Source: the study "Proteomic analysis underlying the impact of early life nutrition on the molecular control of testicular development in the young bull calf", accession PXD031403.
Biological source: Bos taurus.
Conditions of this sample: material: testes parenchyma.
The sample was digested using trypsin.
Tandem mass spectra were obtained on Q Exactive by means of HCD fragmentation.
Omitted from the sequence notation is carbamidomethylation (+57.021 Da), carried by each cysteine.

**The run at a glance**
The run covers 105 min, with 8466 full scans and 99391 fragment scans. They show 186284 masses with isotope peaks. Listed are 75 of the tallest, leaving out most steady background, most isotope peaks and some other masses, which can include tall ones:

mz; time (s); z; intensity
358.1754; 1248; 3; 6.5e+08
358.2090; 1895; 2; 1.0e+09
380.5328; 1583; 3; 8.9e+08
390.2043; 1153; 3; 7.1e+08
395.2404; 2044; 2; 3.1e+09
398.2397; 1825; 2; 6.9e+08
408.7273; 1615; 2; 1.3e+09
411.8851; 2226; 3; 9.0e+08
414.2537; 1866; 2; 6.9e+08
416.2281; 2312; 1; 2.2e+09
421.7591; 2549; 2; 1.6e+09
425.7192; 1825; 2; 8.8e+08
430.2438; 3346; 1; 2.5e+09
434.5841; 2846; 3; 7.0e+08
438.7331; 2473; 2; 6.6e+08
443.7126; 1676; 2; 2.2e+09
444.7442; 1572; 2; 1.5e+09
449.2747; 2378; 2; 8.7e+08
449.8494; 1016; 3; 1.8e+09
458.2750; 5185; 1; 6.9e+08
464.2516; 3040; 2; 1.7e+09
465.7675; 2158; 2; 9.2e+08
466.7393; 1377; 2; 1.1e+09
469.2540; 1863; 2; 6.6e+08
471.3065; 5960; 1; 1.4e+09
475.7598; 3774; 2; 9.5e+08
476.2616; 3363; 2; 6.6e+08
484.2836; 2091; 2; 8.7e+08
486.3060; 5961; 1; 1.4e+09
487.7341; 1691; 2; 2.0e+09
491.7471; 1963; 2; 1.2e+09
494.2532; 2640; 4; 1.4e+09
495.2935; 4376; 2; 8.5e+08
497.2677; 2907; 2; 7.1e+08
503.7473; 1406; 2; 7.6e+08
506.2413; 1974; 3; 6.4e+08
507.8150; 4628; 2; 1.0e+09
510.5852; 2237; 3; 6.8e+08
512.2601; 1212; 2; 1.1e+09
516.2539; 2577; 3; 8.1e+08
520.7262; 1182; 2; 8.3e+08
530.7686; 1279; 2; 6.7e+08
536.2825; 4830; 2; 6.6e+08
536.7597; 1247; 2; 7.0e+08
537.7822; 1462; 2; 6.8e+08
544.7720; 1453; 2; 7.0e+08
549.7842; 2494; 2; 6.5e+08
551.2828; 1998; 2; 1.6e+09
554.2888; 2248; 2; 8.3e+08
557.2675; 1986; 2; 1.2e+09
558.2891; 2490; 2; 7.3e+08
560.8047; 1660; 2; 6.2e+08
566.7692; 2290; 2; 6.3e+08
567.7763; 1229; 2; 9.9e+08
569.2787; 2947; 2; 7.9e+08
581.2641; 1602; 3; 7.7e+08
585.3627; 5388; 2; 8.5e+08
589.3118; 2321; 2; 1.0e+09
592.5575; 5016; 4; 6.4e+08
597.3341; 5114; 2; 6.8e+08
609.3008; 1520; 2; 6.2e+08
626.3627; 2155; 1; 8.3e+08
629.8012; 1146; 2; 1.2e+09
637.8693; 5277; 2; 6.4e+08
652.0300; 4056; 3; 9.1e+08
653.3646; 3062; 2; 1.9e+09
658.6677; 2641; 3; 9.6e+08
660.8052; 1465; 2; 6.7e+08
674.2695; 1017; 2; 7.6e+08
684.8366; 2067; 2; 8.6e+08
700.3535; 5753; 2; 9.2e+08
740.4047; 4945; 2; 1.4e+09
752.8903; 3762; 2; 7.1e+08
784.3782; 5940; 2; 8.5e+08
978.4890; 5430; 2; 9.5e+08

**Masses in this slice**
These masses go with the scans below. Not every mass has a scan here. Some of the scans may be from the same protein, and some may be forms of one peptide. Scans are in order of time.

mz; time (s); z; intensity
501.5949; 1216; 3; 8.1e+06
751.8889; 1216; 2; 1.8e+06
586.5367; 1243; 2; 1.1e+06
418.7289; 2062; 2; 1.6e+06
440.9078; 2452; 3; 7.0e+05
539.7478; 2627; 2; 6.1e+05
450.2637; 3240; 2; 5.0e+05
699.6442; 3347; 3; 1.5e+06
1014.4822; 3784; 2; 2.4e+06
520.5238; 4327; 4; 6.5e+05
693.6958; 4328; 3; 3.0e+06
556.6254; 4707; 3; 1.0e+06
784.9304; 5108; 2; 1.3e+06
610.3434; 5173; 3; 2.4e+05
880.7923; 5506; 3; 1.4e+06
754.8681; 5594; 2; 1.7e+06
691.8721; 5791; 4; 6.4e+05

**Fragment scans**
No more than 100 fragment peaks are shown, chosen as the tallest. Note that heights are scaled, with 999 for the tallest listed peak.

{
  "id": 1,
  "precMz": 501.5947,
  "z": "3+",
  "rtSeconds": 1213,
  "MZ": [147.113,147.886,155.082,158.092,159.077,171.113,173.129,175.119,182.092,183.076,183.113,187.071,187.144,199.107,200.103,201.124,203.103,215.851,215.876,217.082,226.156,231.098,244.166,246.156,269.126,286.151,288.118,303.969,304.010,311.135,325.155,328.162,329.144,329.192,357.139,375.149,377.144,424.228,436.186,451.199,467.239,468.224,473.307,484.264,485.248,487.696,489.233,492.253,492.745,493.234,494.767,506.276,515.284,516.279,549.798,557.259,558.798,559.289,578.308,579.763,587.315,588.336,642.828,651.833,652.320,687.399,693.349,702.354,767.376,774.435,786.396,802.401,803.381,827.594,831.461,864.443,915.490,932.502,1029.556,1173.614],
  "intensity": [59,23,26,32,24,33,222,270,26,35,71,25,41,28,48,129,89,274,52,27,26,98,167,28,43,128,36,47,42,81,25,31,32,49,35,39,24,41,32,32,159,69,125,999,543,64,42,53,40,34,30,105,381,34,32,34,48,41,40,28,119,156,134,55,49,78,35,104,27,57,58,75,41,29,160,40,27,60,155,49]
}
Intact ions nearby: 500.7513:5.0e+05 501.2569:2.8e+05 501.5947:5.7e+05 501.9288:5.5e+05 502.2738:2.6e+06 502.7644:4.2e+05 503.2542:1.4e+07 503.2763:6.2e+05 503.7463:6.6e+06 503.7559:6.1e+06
Assignment: VTEGSPTGSVDTKPK (prob. 0.99)
Source protein: Junctional sarcoplasmic reticulum protein 1 (JSRP1, Q2YDF7)
Labelled peaks:
147.113,y1 +K
244.166,y2 +P
473.307,y4 +TK
588.336,y5 +D
687.399,y6 +V
774.435,y7 +S
831.461,y8 +G
932.502,y9 +T
1029.556,y10 +P
515.284,y10++
558.798,y11++ +S
1173.614,y12 +G
587.315,y12++
651.833,y13++ +E
702.354,y14++ +T
201.124,b2 +VT
226.156,y2-H2O
915.490,y9-NH3
506.276,y10-H2O++
549.798,y11-H2O++
578.308,y12-H2O++
642.828,y13-H2O++
693.349,y14-H2O++
183.113,b2-H2O
173.129,a2
288.118,int TEG
375.149,int TEGS
557.259,int PTGSVD

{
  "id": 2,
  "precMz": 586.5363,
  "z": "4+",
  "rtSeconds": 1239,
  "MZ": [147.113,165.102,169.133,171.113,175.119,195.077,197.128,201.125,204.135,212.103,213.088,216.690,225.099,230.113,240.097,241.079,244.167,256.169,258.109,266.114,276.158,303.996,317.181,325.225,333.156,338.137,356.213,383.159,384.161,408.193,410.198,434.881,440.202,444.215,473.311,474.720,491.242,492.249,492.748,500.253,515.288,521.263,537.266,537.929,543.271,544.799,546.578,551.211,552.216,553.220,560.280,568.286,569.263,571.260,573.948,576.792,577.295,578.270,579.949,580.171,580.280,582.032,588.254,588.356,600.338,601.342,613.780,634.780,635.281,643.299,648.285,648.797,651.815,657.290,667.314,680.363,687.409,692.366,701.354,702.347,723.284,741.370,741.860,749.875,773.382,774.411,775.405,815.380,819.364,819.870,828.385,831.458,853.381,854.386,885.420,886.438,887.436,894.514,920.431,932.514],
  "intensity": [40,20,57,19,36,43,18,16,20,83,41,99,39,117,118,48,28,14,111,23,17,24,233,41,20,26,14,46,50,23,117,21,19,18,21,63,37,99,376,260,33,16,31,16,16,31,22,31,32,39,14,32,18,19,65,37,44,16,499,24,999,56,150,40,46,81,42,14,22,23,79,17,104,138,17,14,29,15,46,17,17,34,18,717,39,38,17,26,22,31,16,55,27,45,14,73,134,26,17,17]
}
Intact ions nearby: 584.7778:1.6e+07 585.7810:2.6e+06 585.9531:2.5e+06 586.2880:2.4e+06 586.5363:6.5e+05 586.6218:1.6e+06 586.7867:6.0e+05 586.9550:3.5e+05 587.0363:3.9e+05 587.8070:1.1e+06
Assignment: SHDSQERVTEGSPTGSVDTKPK isolated at M+1 (prob. 0.75)
Source protein: Junctional sarcoplasmic reticulum protein 1 (JSRP1, Q2YDF7), if the peptide is right
Labelled peaks:
147.113,y1 +K
244.167,y2 +P
473.311,y4 +TK
687.409,y6 +VD
831.458,y8 +GS
932.514,y9 +T
515.288,y10++ +P
434.881,y13+++ +EGS
702.347,y14++ +T
225.099,b2 +SH
613.780,b11++
657.290,b12++ +S
648.285,b12-H2O++
819.364,b16-H2O++
582.032,p-NH3++++
819.870,b16-H2O++ isotope

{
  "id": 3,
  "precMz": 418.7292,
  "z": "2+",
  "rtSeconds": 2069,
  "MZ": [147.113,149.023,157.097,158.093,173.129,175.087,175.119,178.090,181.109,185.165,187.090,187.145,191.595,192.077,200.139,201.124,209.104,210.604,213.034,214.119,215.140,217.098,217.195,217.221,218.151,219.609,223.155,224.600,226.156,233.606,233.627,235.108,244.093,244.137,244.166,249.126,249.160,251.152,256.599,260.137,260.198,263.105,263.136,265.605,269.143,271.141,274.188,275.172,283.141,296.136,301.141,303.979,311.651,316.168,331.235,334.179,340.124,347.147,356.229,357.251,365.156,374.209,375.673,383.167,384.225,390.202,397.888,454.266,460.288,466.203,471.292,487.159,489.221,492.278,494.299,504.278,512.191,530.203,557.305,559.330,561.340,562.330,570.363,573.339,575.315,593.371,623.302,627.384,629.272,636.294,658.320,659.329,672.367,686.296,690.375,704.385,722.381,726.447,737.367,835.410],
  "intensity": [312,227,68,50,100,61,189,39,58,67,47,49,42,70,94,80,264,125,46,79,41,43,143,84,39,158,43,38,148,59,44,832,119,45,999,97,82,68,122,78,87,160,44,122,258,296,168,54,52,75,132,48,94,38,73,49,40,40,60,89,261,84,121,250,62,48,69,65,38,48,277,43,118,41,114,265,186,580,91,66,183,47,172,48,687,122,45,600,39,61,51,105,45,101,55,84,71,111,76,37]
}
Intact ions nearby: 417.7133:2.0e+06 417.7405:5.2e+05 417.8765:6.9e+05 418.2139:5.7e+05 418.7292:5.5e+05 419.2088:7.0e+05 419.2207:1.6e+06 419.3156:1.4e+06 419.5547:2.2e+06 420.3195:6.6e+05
Assignment: DQVYALK (prob. 0.90)
Source protein: Exportin 7 (XPO7, A0A3Q1MT69)
Labelled peaks:
147.113,y1 +K
260.198,y2 +L
331.235,y3 +A
494.299,y4 +Y
593.371,y5 +V
244.093,b2 +DQ

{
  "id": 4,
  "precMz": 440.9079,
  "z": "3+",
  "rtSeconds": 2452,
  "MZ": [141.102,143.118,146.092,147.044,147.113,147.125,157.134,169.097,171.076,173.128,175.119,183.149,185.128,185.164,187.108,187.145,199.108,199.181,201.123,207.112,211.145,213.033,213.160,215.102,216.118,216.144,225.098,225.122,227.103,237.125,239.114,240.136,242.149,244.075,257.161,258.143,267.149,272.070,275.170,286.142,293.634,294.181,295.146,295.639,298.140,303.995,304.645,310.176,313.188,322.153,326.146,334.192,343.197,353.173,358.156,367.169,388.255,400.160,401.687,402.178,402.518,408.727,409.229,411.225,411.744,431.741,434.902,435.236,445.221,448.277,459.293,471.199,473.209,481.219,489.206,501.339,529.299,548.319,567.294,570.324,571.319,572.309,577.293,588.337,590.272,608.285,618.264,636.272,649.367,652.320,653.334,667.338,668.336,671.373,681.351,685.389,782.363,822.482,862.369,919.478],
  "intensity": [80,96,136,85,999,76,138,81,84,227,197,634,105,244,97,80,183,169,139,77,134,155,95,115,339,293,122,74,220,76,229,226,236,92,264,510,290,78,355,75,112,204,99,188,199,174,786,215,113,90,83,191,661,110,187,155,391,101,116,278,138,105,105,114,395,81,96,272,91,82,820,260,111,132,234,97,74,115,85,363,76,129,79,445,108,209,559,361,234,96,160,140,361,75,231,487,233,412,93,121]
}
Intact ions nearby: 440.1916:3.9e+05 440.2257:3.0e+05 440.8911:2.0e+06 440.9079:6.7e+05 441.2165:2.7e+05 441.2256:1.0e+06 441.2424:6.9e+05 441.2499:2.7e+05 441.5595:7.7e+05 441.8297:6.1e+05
Assignment: QCPIPSHIIQK (prob. 0.99)
Source protein: DNA polymerase iota (POLI, Q4VE16)
Labelled peaks:
147.113,y1 +K
275.170,y2 +Q
388.255,y3 +I
501.339,y4 +I
822.482,y7 +PSH
411.744,y7++
257.161,y2-H2O
258.143,y2-NH3
272.070,b2-NH3
481.219,b4-H2O
401.687,b7-H2O++
402.178,b7-NH3++
358.156,a3
434.902,p-H2O+++
435.236,p-NH3+++
322.153,int PSH
548.319,int PSHII
Looks chimeric with: YTHSFPEALQK (3+, m/z 440.89): y4 459.293, b4 489.206, y5 588.337, y6 685.389, b7 862.369

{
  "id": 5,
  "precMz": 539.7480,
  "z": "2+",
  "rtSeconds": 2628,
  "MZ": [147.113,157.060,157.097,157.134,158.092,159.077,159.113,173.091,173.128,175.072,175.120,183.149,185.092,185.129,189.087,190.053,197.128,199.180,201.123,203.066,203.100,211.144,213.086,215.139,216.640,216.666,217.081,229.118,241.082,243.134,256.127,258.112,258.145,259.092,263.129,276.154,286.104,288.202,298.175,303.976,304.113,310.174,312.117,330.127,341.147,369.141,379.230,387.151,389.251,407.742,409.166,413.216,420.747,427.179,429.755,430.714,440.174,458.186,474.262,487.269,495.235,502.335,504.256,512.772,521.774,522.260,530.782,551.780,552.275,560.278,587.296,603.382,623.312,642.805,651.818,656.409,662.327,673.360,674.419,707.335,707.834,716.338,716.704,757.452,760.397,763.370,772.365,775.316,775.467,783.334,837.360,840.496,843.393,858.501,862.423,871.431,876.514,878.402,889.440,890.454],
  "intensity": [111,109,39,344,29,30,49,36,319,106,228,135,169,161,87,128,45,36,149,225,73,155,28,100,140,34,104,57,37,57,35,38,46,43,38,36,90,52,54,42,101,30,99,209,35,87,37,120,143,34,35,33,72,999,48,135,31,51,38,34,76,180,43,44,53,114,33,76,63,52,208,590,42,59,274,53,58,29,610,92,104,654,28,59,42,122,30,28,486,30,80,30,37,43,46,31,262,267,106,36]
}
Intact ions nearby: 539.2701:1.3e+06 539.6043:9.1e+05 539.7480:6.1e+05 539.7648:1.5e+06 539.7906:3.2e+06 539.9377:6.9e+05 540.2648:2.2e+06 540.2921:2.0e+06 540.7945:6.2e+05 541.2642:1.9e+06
Assignment: (+42.01)-M(+15.99)ESIFHEK (prob. 0.90)
Source protein: ubiquitinyl hydrolase 1 (LOC512323, A0AAA9SGW9)
Labelled peaks:
147.113,y1 +K
276.154,y2 +E
413.216,y3 +H
560.278,y4 +F
673.360,y5 +I
760.397,y6 +S
889.440,y7 +E
190.053,b1 +(+42.01)-M(+15.99)
258.145,y2-H2O
871.431,y7-H2O
Looks chimeric with: SDTTATLTIR (2+, m/z 539.79): y1 175.120, b2 203.066, y2 288.202, b3 304.113, y3 389.251, y4 502.335, y5 603.382, y6 674.419, y7 775.467, y8 876.514

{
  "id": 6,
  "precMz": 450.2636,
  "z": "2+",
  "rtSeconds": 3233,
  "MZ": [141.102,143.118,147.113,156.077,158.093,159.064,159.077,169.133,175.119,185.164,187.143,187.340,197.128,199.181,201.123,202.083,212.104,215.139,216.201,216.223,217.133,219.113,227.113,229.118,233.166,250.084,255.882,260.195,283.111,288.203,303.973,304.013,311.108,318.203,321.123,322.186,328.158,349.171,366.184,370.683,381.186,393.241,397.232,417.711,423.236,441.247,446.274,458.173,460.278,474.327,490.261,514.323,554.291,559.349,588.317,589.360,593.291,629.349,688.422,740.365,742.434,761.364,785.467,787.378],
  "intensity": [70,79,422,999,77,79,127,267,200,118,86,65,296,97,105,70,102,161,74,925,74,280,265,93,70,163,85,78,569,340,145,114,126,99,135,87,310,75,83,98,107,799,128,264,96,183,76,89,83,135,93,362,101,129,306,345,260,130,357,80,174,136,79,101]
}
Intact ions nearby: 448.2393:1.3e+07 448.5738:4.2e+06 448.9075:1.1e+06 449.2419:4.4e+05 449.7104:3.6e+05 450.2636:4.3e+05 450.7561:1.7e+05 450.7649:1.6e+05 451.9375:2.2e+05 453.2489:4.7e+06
Assignment: GGPVDLTLK (prob. 0.99)
Source protein: Inhibitor of nuclear factor kappa-B kinase subunit alpha (CHUK, Q95KV1)
Labelled peaks:
147.113,y1 +K
260.195,y2 +L
474.327,y4 +LT
589.360,y5 +D
688.422,y6 +V
785.467,y7 +P
393.241,y7++
212.104,b3 +GGP

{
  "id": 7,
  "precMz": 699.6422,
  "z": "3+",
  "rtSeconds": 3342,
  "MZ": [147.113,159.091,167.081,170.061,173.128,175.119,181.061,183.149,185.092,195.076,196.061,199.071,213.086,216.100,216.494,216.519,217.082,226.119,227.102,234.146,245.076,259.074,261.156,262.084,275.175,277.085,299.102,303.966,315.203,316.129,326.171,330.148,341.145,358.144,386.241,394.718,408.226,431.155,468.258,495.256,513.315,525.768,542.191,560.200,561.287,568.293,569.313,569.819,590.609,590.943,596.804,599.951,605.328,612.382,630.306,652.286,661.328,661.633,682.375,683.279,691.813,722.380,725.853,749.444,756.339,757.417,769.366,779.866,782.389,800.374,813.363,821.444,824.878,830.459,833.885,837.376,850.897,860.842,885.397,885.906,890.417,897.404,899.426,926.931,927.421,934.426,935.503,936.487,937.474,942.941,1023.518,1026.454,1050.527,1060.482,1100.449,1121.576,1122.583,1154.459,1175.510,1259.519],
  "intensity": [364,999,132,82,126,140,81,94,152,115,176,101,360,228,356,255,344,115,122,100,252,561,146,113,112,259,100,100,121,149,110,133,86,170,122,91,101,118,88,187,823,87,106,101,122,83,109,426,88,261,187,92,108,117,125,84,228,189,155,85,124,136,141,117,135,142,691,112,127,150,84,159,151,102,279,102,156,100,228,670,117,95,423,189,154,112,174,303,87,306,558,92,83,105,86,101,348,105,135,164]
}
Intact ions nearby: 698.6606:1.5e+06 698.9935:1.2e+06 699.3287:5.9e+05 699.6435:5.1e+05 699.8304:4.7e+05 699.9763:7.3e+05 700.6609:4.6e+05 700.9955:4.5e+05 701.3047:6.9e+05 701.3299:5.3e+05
Assignment: DEWESEEAADGEHVPLAGR (prob. 0.99)
Source protein: Junctional sarcoplasmic reticulum protein 1 (JSRP1, Q2YDF7)
Labelled peaks:
175.119,y1 +R
513.315,y5
612.382,y6 +V
749.444,y7 +H
935.503,y9 +GE
468.258,y9++
1050.527,y10 +D
525.768,y10++
1121.576,y11 +A
561.287,y11++
596.804,y12++ +A
661.328,y13++ +E
725.853,y14++ +E
769.366,y15++ +S
833.885,y16++ +E
926.931,y17++ +W
245.076,b2 +DE
431.155,b3 +W
560.200,b4 +E
824.878,y16-H2O++
542.191,b4-H2O
217.082,a2
159.091,immonium W
Looks chimeric with: EM(+15.99)VSDVNLSFNK (2+, m/z 699.83): y1 147.113, y2 261.156, b2 277.085, y3 408.226, y4 495.256, y6 722.380, y10 1122.583

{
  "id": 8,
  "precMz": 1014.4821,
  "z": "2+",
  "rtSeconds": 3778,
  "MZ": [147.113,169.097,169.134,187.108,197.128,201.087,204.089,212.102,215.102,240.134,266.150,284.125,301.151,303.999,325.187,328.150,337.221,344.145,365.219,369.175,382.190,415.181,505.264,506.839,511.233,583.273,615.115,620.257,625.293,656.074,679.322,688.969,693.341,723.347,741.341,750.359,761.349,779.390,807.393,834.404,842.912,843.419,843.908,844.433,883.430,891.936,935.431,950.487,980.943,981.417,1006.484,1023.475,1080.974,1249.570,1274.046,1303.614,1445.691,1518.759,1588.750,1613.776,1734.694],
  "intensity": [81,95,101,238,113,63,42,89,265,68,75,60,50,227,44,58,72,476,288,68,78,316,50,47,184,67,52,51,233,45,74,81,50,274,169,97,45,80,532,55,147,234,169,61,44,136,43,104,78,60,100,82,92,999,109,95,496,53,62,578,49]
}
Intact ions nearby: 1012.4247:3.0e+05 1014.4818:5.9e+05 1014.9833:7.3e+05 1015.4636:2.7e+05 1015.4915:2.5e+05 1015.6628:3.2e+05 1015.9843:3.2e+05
Assignment: DVEAPAPVPESWASSSSSPK (prob. 0.99)
Source protein: Junctional sarcoplasmic reticulum protein 1 (JSRP1, Q2YDF7)
Labelled peaks:
147.113,y1 +K
505.264,y5
679.322,y7 +SS
750.359,y8 +A
1023.475,y10 +SW
1249.570,y12 +PE
625.293,y12++
1445.691,y14 +PV
723.347,y14++
1613.776,y16 +PA
807.393,y16++
842.912,y17++ +A
215.102,b2 +DV
344.145,b3 +E
415.181,b4 +A
583.273,b6 +PA
779.390,b8 +PV
834.404,y17-NH3++
187.108,a2
169.097,int AP
169.134,int PV-CO
197.128,int PV
201.087,int EA
240.134,int APA
266.150,int PAP
365.219,int PAPV
369.175,int EAPA
843.419,y17++ isotope

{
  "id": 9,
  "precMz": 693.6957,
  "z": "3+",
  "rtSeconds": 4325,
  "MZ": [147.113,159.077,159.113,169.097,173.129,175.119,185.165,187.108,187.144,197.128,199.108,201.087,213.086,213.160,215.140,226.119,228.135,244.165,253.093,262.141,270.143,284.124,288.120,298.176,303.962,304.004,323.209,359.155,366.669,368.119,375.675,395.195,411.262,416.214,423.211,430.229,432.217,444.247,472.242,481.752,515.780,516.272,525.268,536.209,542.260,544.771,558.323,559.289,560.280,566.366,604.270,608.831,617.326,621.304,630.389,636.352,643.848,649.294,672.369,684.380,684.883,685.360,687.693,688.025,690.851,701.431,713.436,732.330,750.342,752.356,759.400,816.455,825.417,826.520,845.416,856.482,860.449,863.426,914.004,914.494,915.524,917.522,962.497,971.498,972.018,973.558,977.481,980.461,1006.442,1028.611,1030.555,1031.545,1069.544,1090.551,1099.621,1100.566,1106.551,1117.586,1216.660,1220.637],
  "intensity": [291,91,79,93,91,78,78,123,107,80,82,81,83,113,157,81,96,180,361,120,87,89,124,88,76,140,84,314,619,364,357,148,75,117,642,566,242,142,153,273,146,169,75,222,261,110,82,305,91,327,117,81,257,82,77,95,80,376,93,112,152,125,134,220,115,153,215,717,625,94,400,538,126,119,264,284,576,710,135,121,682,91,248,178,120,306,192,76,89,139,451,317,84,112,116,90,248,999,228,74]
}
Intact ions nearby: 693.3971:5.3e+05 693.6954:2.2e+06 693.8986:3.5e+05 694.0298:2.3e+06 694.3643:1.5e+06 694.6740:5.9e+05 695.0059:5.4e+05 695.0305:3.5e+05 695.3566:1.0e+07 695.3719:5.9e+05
Assignment: HDDPALTLVSGLTSNKPADK (prob. 0.99)
Source protein: Pyridoxal-dependent decarboxylase domain-containing protein 1 (PDXDC1, A7MBC2)
Labelled peaks:
147.113,y1 +K
262.141,y2 +D
430.229,y4 +PA
558.323,y5 +K
672.369,y6 +N
759.400,y7 +S
860.449,y8 +T
1030.555,y10 +GL
515.780,y10++
1117.586,y11 +S
559.289,y11++
1216.660,y12 +V
608.831,y12++
856.482,y17++
914.004,y18++ +D
253.093,b2 +HD
368.119,b3 +D
536.209,b5 +PA
649.294,b6 +L
750.342,b7 +T
375.675,b7++
863.426,b8 +L
432.217,b8++
962.497,b9 +V
481.752,b9++
525.268,b10++ +S
1106.551,b11 +G
1100.566,y11-NH3
732.330,b7-H2O
366.669,b7-H2O++
845.416,b8-H2O
423.211,b8-H2O++
544.771,b11-H2O++
621.304,a6
687.693,p-H2O+++
688.025,p-NH3+++
159.113,int VS-CO
169.097,int PA
185.165,int LV-CO
187.108,int VS
187.144,int LT-CO
197.128,int LT-H2O
213.086,int DP
213.160,int LV
215.140,int LT
284.124,int DPA
416.214,int LTSN

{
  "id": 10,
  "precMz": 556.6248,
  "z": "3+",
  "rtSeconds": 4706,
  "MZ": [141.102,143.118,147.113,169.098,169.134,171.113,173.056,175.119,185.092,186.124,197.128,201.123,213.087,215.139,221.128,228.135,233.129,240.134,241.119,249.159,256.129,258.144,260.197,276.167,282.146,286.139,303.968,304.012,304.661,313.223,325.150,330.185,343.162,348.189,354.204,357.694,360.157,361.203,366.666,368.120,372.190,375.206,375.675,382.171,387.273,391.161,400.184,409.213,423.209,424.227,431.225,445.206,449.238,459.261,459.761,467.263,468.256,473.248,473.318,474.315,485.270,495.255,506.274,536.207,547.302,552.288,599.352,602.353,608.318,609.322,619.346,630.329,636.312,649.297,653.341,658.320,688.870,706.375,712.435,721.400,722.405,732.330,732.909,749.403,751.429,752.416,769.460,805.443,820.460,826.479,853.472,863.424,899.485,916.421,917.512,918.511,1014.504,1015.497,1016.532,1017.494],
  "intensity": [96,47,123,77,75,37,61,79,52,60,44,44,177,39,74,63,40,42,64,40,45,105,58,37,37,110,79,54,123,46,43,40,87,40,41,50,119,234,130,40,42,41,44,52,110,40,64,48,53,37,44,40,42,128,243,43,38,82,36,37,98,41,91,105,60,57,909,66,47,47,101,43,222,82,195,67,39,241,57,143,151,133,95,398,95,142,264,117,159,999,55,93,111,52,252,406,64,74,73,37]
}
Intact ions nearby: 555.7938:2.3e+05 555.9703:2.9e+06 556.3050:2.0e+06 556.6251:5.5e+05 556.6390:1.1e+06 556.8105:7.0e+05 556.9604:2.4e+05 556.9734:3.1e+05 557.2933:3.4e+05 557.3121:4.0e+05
Compared with scan 9, this peptide measures about 411.21 Da lighter. The peaks in common include scan 9's b3, b5, b6, b7++, b8 and y1. Shifted by that mass: scan 9's y7 to 348.189 (y3 here), y8 to 449.238 (y4 here), y10 to 619.346 (y6 here), y11 to 706.375 (y7 here), y12 to 805.443 (y8 here).
Assignment: HDDPALTLVSGLTSNK (prob. 0.99)
Source protein: Pyridoxal-dependent decarboxylase domain-containing protein 1 (PDXDC1, A7MBC2)
Labelled peaks:
147.113,y1 +K
348.189,y3 +SN
449.238,y4 +T
619.346,y6 +GL
706.375,y7 +S
805.443,y8 +V
459.761,y9++ +L
602.353,y12++ +ALT
368.120,b3 +HDD
536.207,b5 +PA
649.297,b6 +L
325.150,b6++
375.675,b7++ +T
863.424,b8 +L
431.225,y4-H2O
732.330,b7-H2O
366.666,b7-H2O++
423.209,b8-H2O++
240.134,int SGL-H2O
258.144,int SGL

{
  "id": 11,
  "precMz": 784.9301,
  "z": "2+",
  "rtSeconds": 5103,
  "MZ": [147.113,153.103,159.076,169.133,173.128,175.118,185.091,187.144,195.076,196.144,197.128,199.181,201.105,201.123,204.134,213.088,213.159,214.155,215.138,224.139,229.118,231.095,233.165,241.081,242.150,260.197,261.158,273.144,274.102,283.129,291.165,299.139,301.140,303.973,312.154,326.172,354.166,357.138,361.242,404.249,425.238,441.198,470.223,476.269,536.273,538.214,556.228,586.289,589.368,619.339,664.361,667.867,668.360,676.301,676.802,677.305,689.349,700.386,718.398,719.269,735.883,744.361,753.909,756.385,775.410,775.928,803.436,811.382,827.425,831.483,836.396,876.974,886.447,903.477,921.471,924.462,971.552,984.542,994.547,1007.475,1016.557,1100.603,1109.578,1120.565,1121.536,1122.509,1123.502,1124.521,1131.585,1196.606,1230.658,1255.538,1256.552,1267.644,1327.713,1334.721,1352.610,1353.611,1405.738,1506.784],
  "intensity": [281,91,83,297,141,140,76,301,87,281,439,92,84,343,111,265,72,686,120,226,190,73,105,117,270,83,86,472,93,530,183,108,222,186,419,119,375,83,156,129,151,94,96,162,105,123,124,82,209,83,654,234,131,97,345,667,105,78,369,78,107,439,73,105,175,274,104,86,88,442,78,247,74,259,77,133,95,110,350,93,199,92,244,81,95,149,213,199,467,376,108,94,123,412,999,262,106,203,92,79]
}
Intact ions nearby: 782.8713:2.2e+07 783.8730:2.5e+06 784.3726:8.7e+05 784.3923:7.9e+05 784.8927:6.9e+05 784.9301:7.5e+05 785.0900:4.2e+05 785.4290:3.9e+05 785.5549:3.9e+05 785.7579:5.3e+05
Assignment: QLPVDIQEEILSGK (prob. 0.99)
Source protein: DNA polymerase iota (POLI, Q4VE16)
Labelled peaks:
147.113,y1 +K
204.134,y2 +G
291.165,y3 +S
404.249,y4 +L
775.410,y7 +EEI
903.477,y8 +Q
1016.557,y9 +I
1131.585,y10 +D
1230.658,y11 +V
1327.713,y12 +P
664.361,y12++
242.150,b2 +QL
886.447,y8-NH3
224.139,b2-H2O
536.273,b5-NH3
1405.738,b13-NH3
214.155,a2
775.928,p-H2O++
312.154,int PVD
425.238,int LPVD

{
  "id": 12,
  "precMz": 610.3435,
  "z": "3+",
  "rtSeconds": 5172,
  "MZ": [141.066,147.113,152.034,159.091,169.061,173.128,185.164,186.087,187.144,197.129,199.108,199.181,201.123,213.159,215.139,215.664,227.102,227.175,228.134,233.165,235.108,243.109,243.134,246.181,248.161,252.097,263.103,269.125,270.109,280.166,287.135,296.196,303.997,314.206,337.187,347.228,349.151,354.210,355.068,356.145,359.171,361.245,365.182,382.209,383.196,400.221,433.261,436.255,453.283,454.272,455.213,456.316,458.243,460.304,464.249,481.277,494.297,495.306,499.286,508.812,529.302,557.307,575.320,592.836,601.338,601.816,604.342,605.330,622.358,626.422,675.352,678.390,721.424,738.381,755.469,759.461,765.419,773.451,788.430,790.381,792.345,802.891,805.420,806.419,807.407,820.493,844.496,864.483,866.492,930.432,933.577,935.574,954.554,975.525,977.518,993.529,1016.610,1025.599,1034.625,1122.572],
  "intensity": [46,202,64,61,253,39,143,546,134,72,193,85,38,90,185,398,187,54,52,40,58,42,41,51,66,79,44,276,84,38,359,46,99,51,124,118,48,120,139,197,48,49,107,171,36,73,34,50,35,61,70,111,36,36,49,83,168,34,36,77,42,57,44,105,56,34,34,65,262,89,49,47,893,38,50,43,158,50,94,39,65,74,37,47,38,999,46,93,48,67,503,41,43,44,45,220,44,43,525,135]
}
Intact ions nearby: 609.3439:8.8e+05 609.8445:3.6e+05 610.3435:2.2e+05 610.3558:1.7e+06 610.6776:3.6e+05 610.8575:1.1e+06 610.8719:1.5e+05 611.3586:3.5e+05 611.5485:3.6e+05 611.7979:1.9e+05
Assignment: VISASQAFAAQEGLPVLK (prob. 0.90)
Source protein: 1-acylglycerol-3-phosphate O-acyltransferase 5 (AGPAT5, A0A3S5ZPU2)
Labelled peaks:
147.113,y1 +K
456.316,y4 +PVL
626.422,y6 +GL
755.469,y7 +E
954.554,y9 +AQ
1025.599,y10 +A
622.358,y12++ +AF
765.419,y15++ +ASQ
213.159,b2 +VI
866.492,y8-NH3
433.261,y8-H2O++
185.164,a2
604.342,p-H2O+++
Looks chimeric with: GQTLVVQFTVK (2+, m/z 610.36): b2 186.087, y2 246.181, b3 287.135, y3 347.228, b4 400.221, y4 494.297, b5 499.286, y6 721.424, y7 820.493, y8 933.577, y9 1034.625

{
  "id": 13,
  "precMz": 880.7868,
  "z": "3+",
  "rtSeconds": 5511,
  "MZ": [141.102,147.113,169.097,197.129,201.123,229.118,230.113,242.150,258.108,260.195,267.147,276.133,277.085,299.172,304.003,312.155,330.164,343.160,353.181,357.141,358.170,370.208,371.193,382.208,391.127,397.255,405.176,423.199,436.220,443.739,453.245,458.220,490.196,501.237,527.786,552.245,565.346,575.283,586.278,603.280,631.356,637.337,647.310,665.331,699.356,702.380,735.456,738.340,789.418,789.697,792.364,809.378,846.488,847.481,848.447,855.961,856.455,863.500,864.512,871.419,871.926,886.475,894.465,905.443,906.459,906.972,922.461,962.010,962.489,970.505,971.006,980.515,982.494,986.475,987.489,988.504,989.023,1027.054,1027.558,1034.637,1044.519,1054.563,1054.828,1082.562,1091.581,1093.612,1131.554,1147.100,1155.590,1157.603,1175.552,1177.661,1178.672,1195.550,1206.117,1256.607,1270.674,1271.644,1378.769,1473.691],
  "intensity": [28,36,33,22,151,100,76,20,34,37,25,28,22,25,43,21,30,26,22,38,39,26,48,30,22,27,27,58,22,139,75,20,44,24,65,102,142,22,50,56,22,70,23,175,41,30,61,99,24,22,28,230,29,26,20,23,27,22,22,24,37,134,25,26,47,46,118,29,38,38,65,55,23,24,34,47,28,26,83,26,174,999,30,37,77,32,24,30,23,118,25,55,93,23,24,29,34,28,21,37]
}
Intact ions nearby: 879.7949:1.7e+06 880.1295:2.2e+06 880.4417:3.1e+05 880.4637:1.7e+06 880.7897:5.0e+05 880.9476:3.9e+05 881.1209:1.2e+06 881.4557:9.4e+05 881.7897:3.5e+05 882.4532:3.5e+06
Assignment: FFQELPGSDPGLNAIPAPSAAASAVGR (prob. 0.90)
Source protein: Pyridoxal-dependent decarboxylase domain-containing protein 1 (PDXDC1, A7MBC2)
Labelled peaks:
631.356,y7
702.380,y8 +A
789.418,y9 +S
886.475,y10 +P
443.739,y10++
1054.563,y12 +PA
527.786,y12++
988.504,y22++
423.199,b3 +FFQ
552.245,b4 +E
665.331,b5 +L
1175.552,b11
1473.691,b14 +LNA
647.310,b5-H2O
267.147,a2
637.337,a5
230.113,int SAA
299.172,int LNA
353.181,int PAPS
357.141,int PGSD
371.193,int QEL
382.208,int PGLN
405.176,int FQE
453.245,int PGLNA

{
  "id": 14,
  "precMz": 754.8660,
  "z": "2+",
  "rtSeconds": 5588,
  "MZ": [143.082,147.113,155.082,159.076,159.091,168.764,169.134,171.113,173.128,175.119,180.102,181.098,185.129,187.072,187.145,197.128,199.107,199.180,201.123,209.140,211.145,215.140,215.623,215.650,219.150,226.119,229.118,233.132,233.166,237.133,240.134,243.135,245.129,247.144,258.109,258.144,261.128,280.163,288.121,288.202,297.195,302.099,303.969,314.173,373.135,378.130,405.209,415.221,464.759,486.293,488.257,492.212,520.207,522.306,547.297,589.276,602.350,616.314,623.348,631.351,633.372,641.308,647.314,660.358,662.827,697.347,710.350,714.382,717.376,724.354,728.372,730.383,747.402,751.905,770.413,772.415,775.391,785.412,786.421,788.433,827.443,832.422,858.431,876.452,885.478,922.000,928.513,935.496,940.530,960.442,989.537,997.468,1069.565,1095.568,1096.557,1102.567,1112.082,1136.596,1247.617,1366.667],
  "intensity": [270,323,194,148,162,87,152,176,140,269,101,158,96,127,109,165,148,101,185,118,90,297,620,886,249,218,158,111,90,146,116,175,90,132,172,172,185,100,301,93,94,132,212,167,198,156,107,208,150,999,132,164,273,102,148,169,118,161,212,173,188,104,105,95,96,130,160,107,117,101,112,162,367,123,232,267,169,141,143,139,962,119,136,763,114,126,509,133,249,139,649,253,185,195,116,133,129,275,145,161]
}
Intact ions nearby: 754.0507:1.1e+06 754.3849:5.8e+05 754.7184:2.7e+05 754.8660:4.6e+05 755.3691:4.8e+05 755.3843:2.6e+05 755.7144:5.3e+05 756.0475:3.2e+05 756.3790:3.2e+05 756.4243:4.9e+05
Assignment: AADDFLENFPLEK (prob. 0.99)
Source protein: Interferon induced protein 44 (IFI44, A0A3Q1M1V5)
Labelled peaks:
147.113,y1 +K
486.293,y4 +PLE
633.372,y5 +F
747.402,y6 +N
876.452,y7 +E
989.537,y8 +L
1136.596,y9 +F
1366.667,y11 +DD
143.082,b2 +AA
258.109,b3 +D
373.135,b4 +D
520.207,b5 +F
258.144,y2-H2O
730.383,y6-NH3
858.431,y7-H2O
710.350,y12-H2O++
492.212,a5
302.099,int ADD
378.130,int DDF

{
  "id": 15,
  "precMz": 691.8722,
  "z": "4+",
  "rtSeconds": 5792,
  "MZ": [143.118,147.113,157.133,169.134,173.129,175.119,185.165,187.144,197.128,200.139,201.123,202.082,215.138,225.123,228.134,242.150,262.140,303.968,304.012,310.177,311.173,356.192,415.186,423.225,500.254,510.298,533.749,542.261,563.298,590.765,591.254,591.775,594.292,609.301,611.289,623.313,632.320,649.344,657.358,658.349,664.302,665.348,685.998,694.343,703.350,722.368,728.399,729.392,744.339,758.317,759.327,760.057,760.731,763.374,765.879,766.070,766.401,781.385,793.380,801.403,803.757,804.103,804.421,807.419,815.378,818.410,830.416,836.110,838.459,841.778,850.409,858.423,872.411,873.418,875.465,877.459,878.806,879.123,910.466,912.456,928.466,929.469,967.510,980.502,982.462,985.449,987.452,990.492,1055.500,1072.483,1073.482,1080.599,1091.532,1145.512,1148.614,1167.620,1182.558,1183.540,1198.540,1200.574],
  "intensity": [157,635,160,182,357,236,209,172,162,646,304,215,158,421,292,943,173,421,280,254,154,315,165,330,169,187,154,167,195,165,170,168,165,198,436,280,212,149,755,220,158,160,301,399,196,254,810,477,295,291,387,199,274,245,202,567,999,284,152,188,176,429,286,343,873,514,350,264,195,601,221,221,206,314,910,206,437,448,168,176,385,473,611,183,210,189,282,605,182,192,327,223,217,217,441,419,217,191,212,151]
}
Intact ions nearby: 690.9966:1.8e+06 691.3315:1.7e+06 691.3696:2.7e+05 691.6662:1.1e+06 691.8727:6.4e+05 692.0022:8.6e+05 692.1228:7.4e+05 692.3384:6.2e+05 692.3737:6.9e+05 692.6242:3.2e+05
Assignment: IQNIGEQGHISLLGHSLGAYISTLDK (prob. 0.90)
Source protein: Pyridoxal-dependent decarboxylase domain-containing protein 1 (PDXDC1, A7MBC2)
Labelled peaks:
147.113,y1 +K
262.140,y2 +D
563.298,y5 +STL
967.510,y9
1080.599,y10 +L
1167.620,y11 +S
1148.614,y22++
766.070,y22+++
803.757,y23+++ +I
841.778,y24+++ +N
242.150,b2 +IQ
356.192,b3 +N
729.392,y14-NH3++
225.123,b2-NH3
766.401,y22+++ isotope
Looks chimeric with: VPSTETEALASNLMGM(+15.99)FEK (3+, m/z 691.00): b2 197.128, y3 423.225, b7 744.339, y6 758.317, b8 815.378, b9 928.466, y8 985.449, y9 1072.483, b12 1200.574

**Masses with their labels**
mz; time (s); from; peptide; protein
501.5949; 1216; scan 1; VTEGSPTGSVDTKPK; JSRP1
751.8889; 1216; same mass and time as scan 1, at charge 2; VTEGSPTGSVDTKPK; JSRP1
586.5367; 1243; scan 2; SHDSQERVTEGSPTGSVDTKPK isolated at M+1 (uncertain); JSRP1, if the peptide is right
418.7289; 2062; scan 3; DQVYALK; XPO7
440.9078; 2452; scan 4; QCPIPSHIIQK; POLI
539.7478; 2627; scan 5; (+42.01)-M(+15.99)ESIFHEK; ubiquitinyl hydrolase 1 (A0AAA9SGW9)
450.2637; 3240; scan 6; GGPVDLTLK; CHUK
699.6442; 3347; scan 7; DEWESEEAADGEHVPLAGR; JSRP1
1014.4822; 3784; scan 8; DVEAPAPVPESWASSSSSPK; JSRP1
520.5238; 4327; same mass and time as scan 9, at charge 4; HDDPALTLVSGLTSNKPADK; PDXDC1
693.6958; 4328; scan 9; HDDPALTLVSGLTSNKPADK; PDXDC1
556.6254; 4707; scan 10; HDDPALTLVSGLTSNK; PDXDC1
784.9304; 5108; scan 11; QLPVDIQEEILSGK; POLI
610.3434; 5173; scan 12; VISASQAFAAQEGLPVLK; AGPAT5
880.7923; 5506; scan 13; FFQELPGSDPGLNAIPAPSAAASAVGR; PDXDC1
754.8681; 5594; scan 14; AADDFLENFPLEK; IFI44
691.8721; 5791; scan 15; IQNIGEQGHISLLGHSLGAYISTLDK; PDXDC1

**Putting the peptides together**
- Scans 1, 7 and 8: 3 peptides of Junctional sarcoplasmic reticulum protein 1 (JSRP1, Q2YDF7). These scans cover residues 58-72, 157-176 and 217-235 of its 337 residues. Scan 2 may belong here too.
- Scans 4 and 11: 2 peptides of DNA polymerase iota (POLI, Q4VE16). These scans cover residues 396-406 and 544-557 of its 747 residues.
- Scans 9, 10, 13 and 15: 4 peptides of Pyridoxal-dependent decarboxylase domain-containing protein 1 (PDXDC1, A7MBC2). These scans cover residues 83-108, 317-336 and 395-421 of its 787 residues.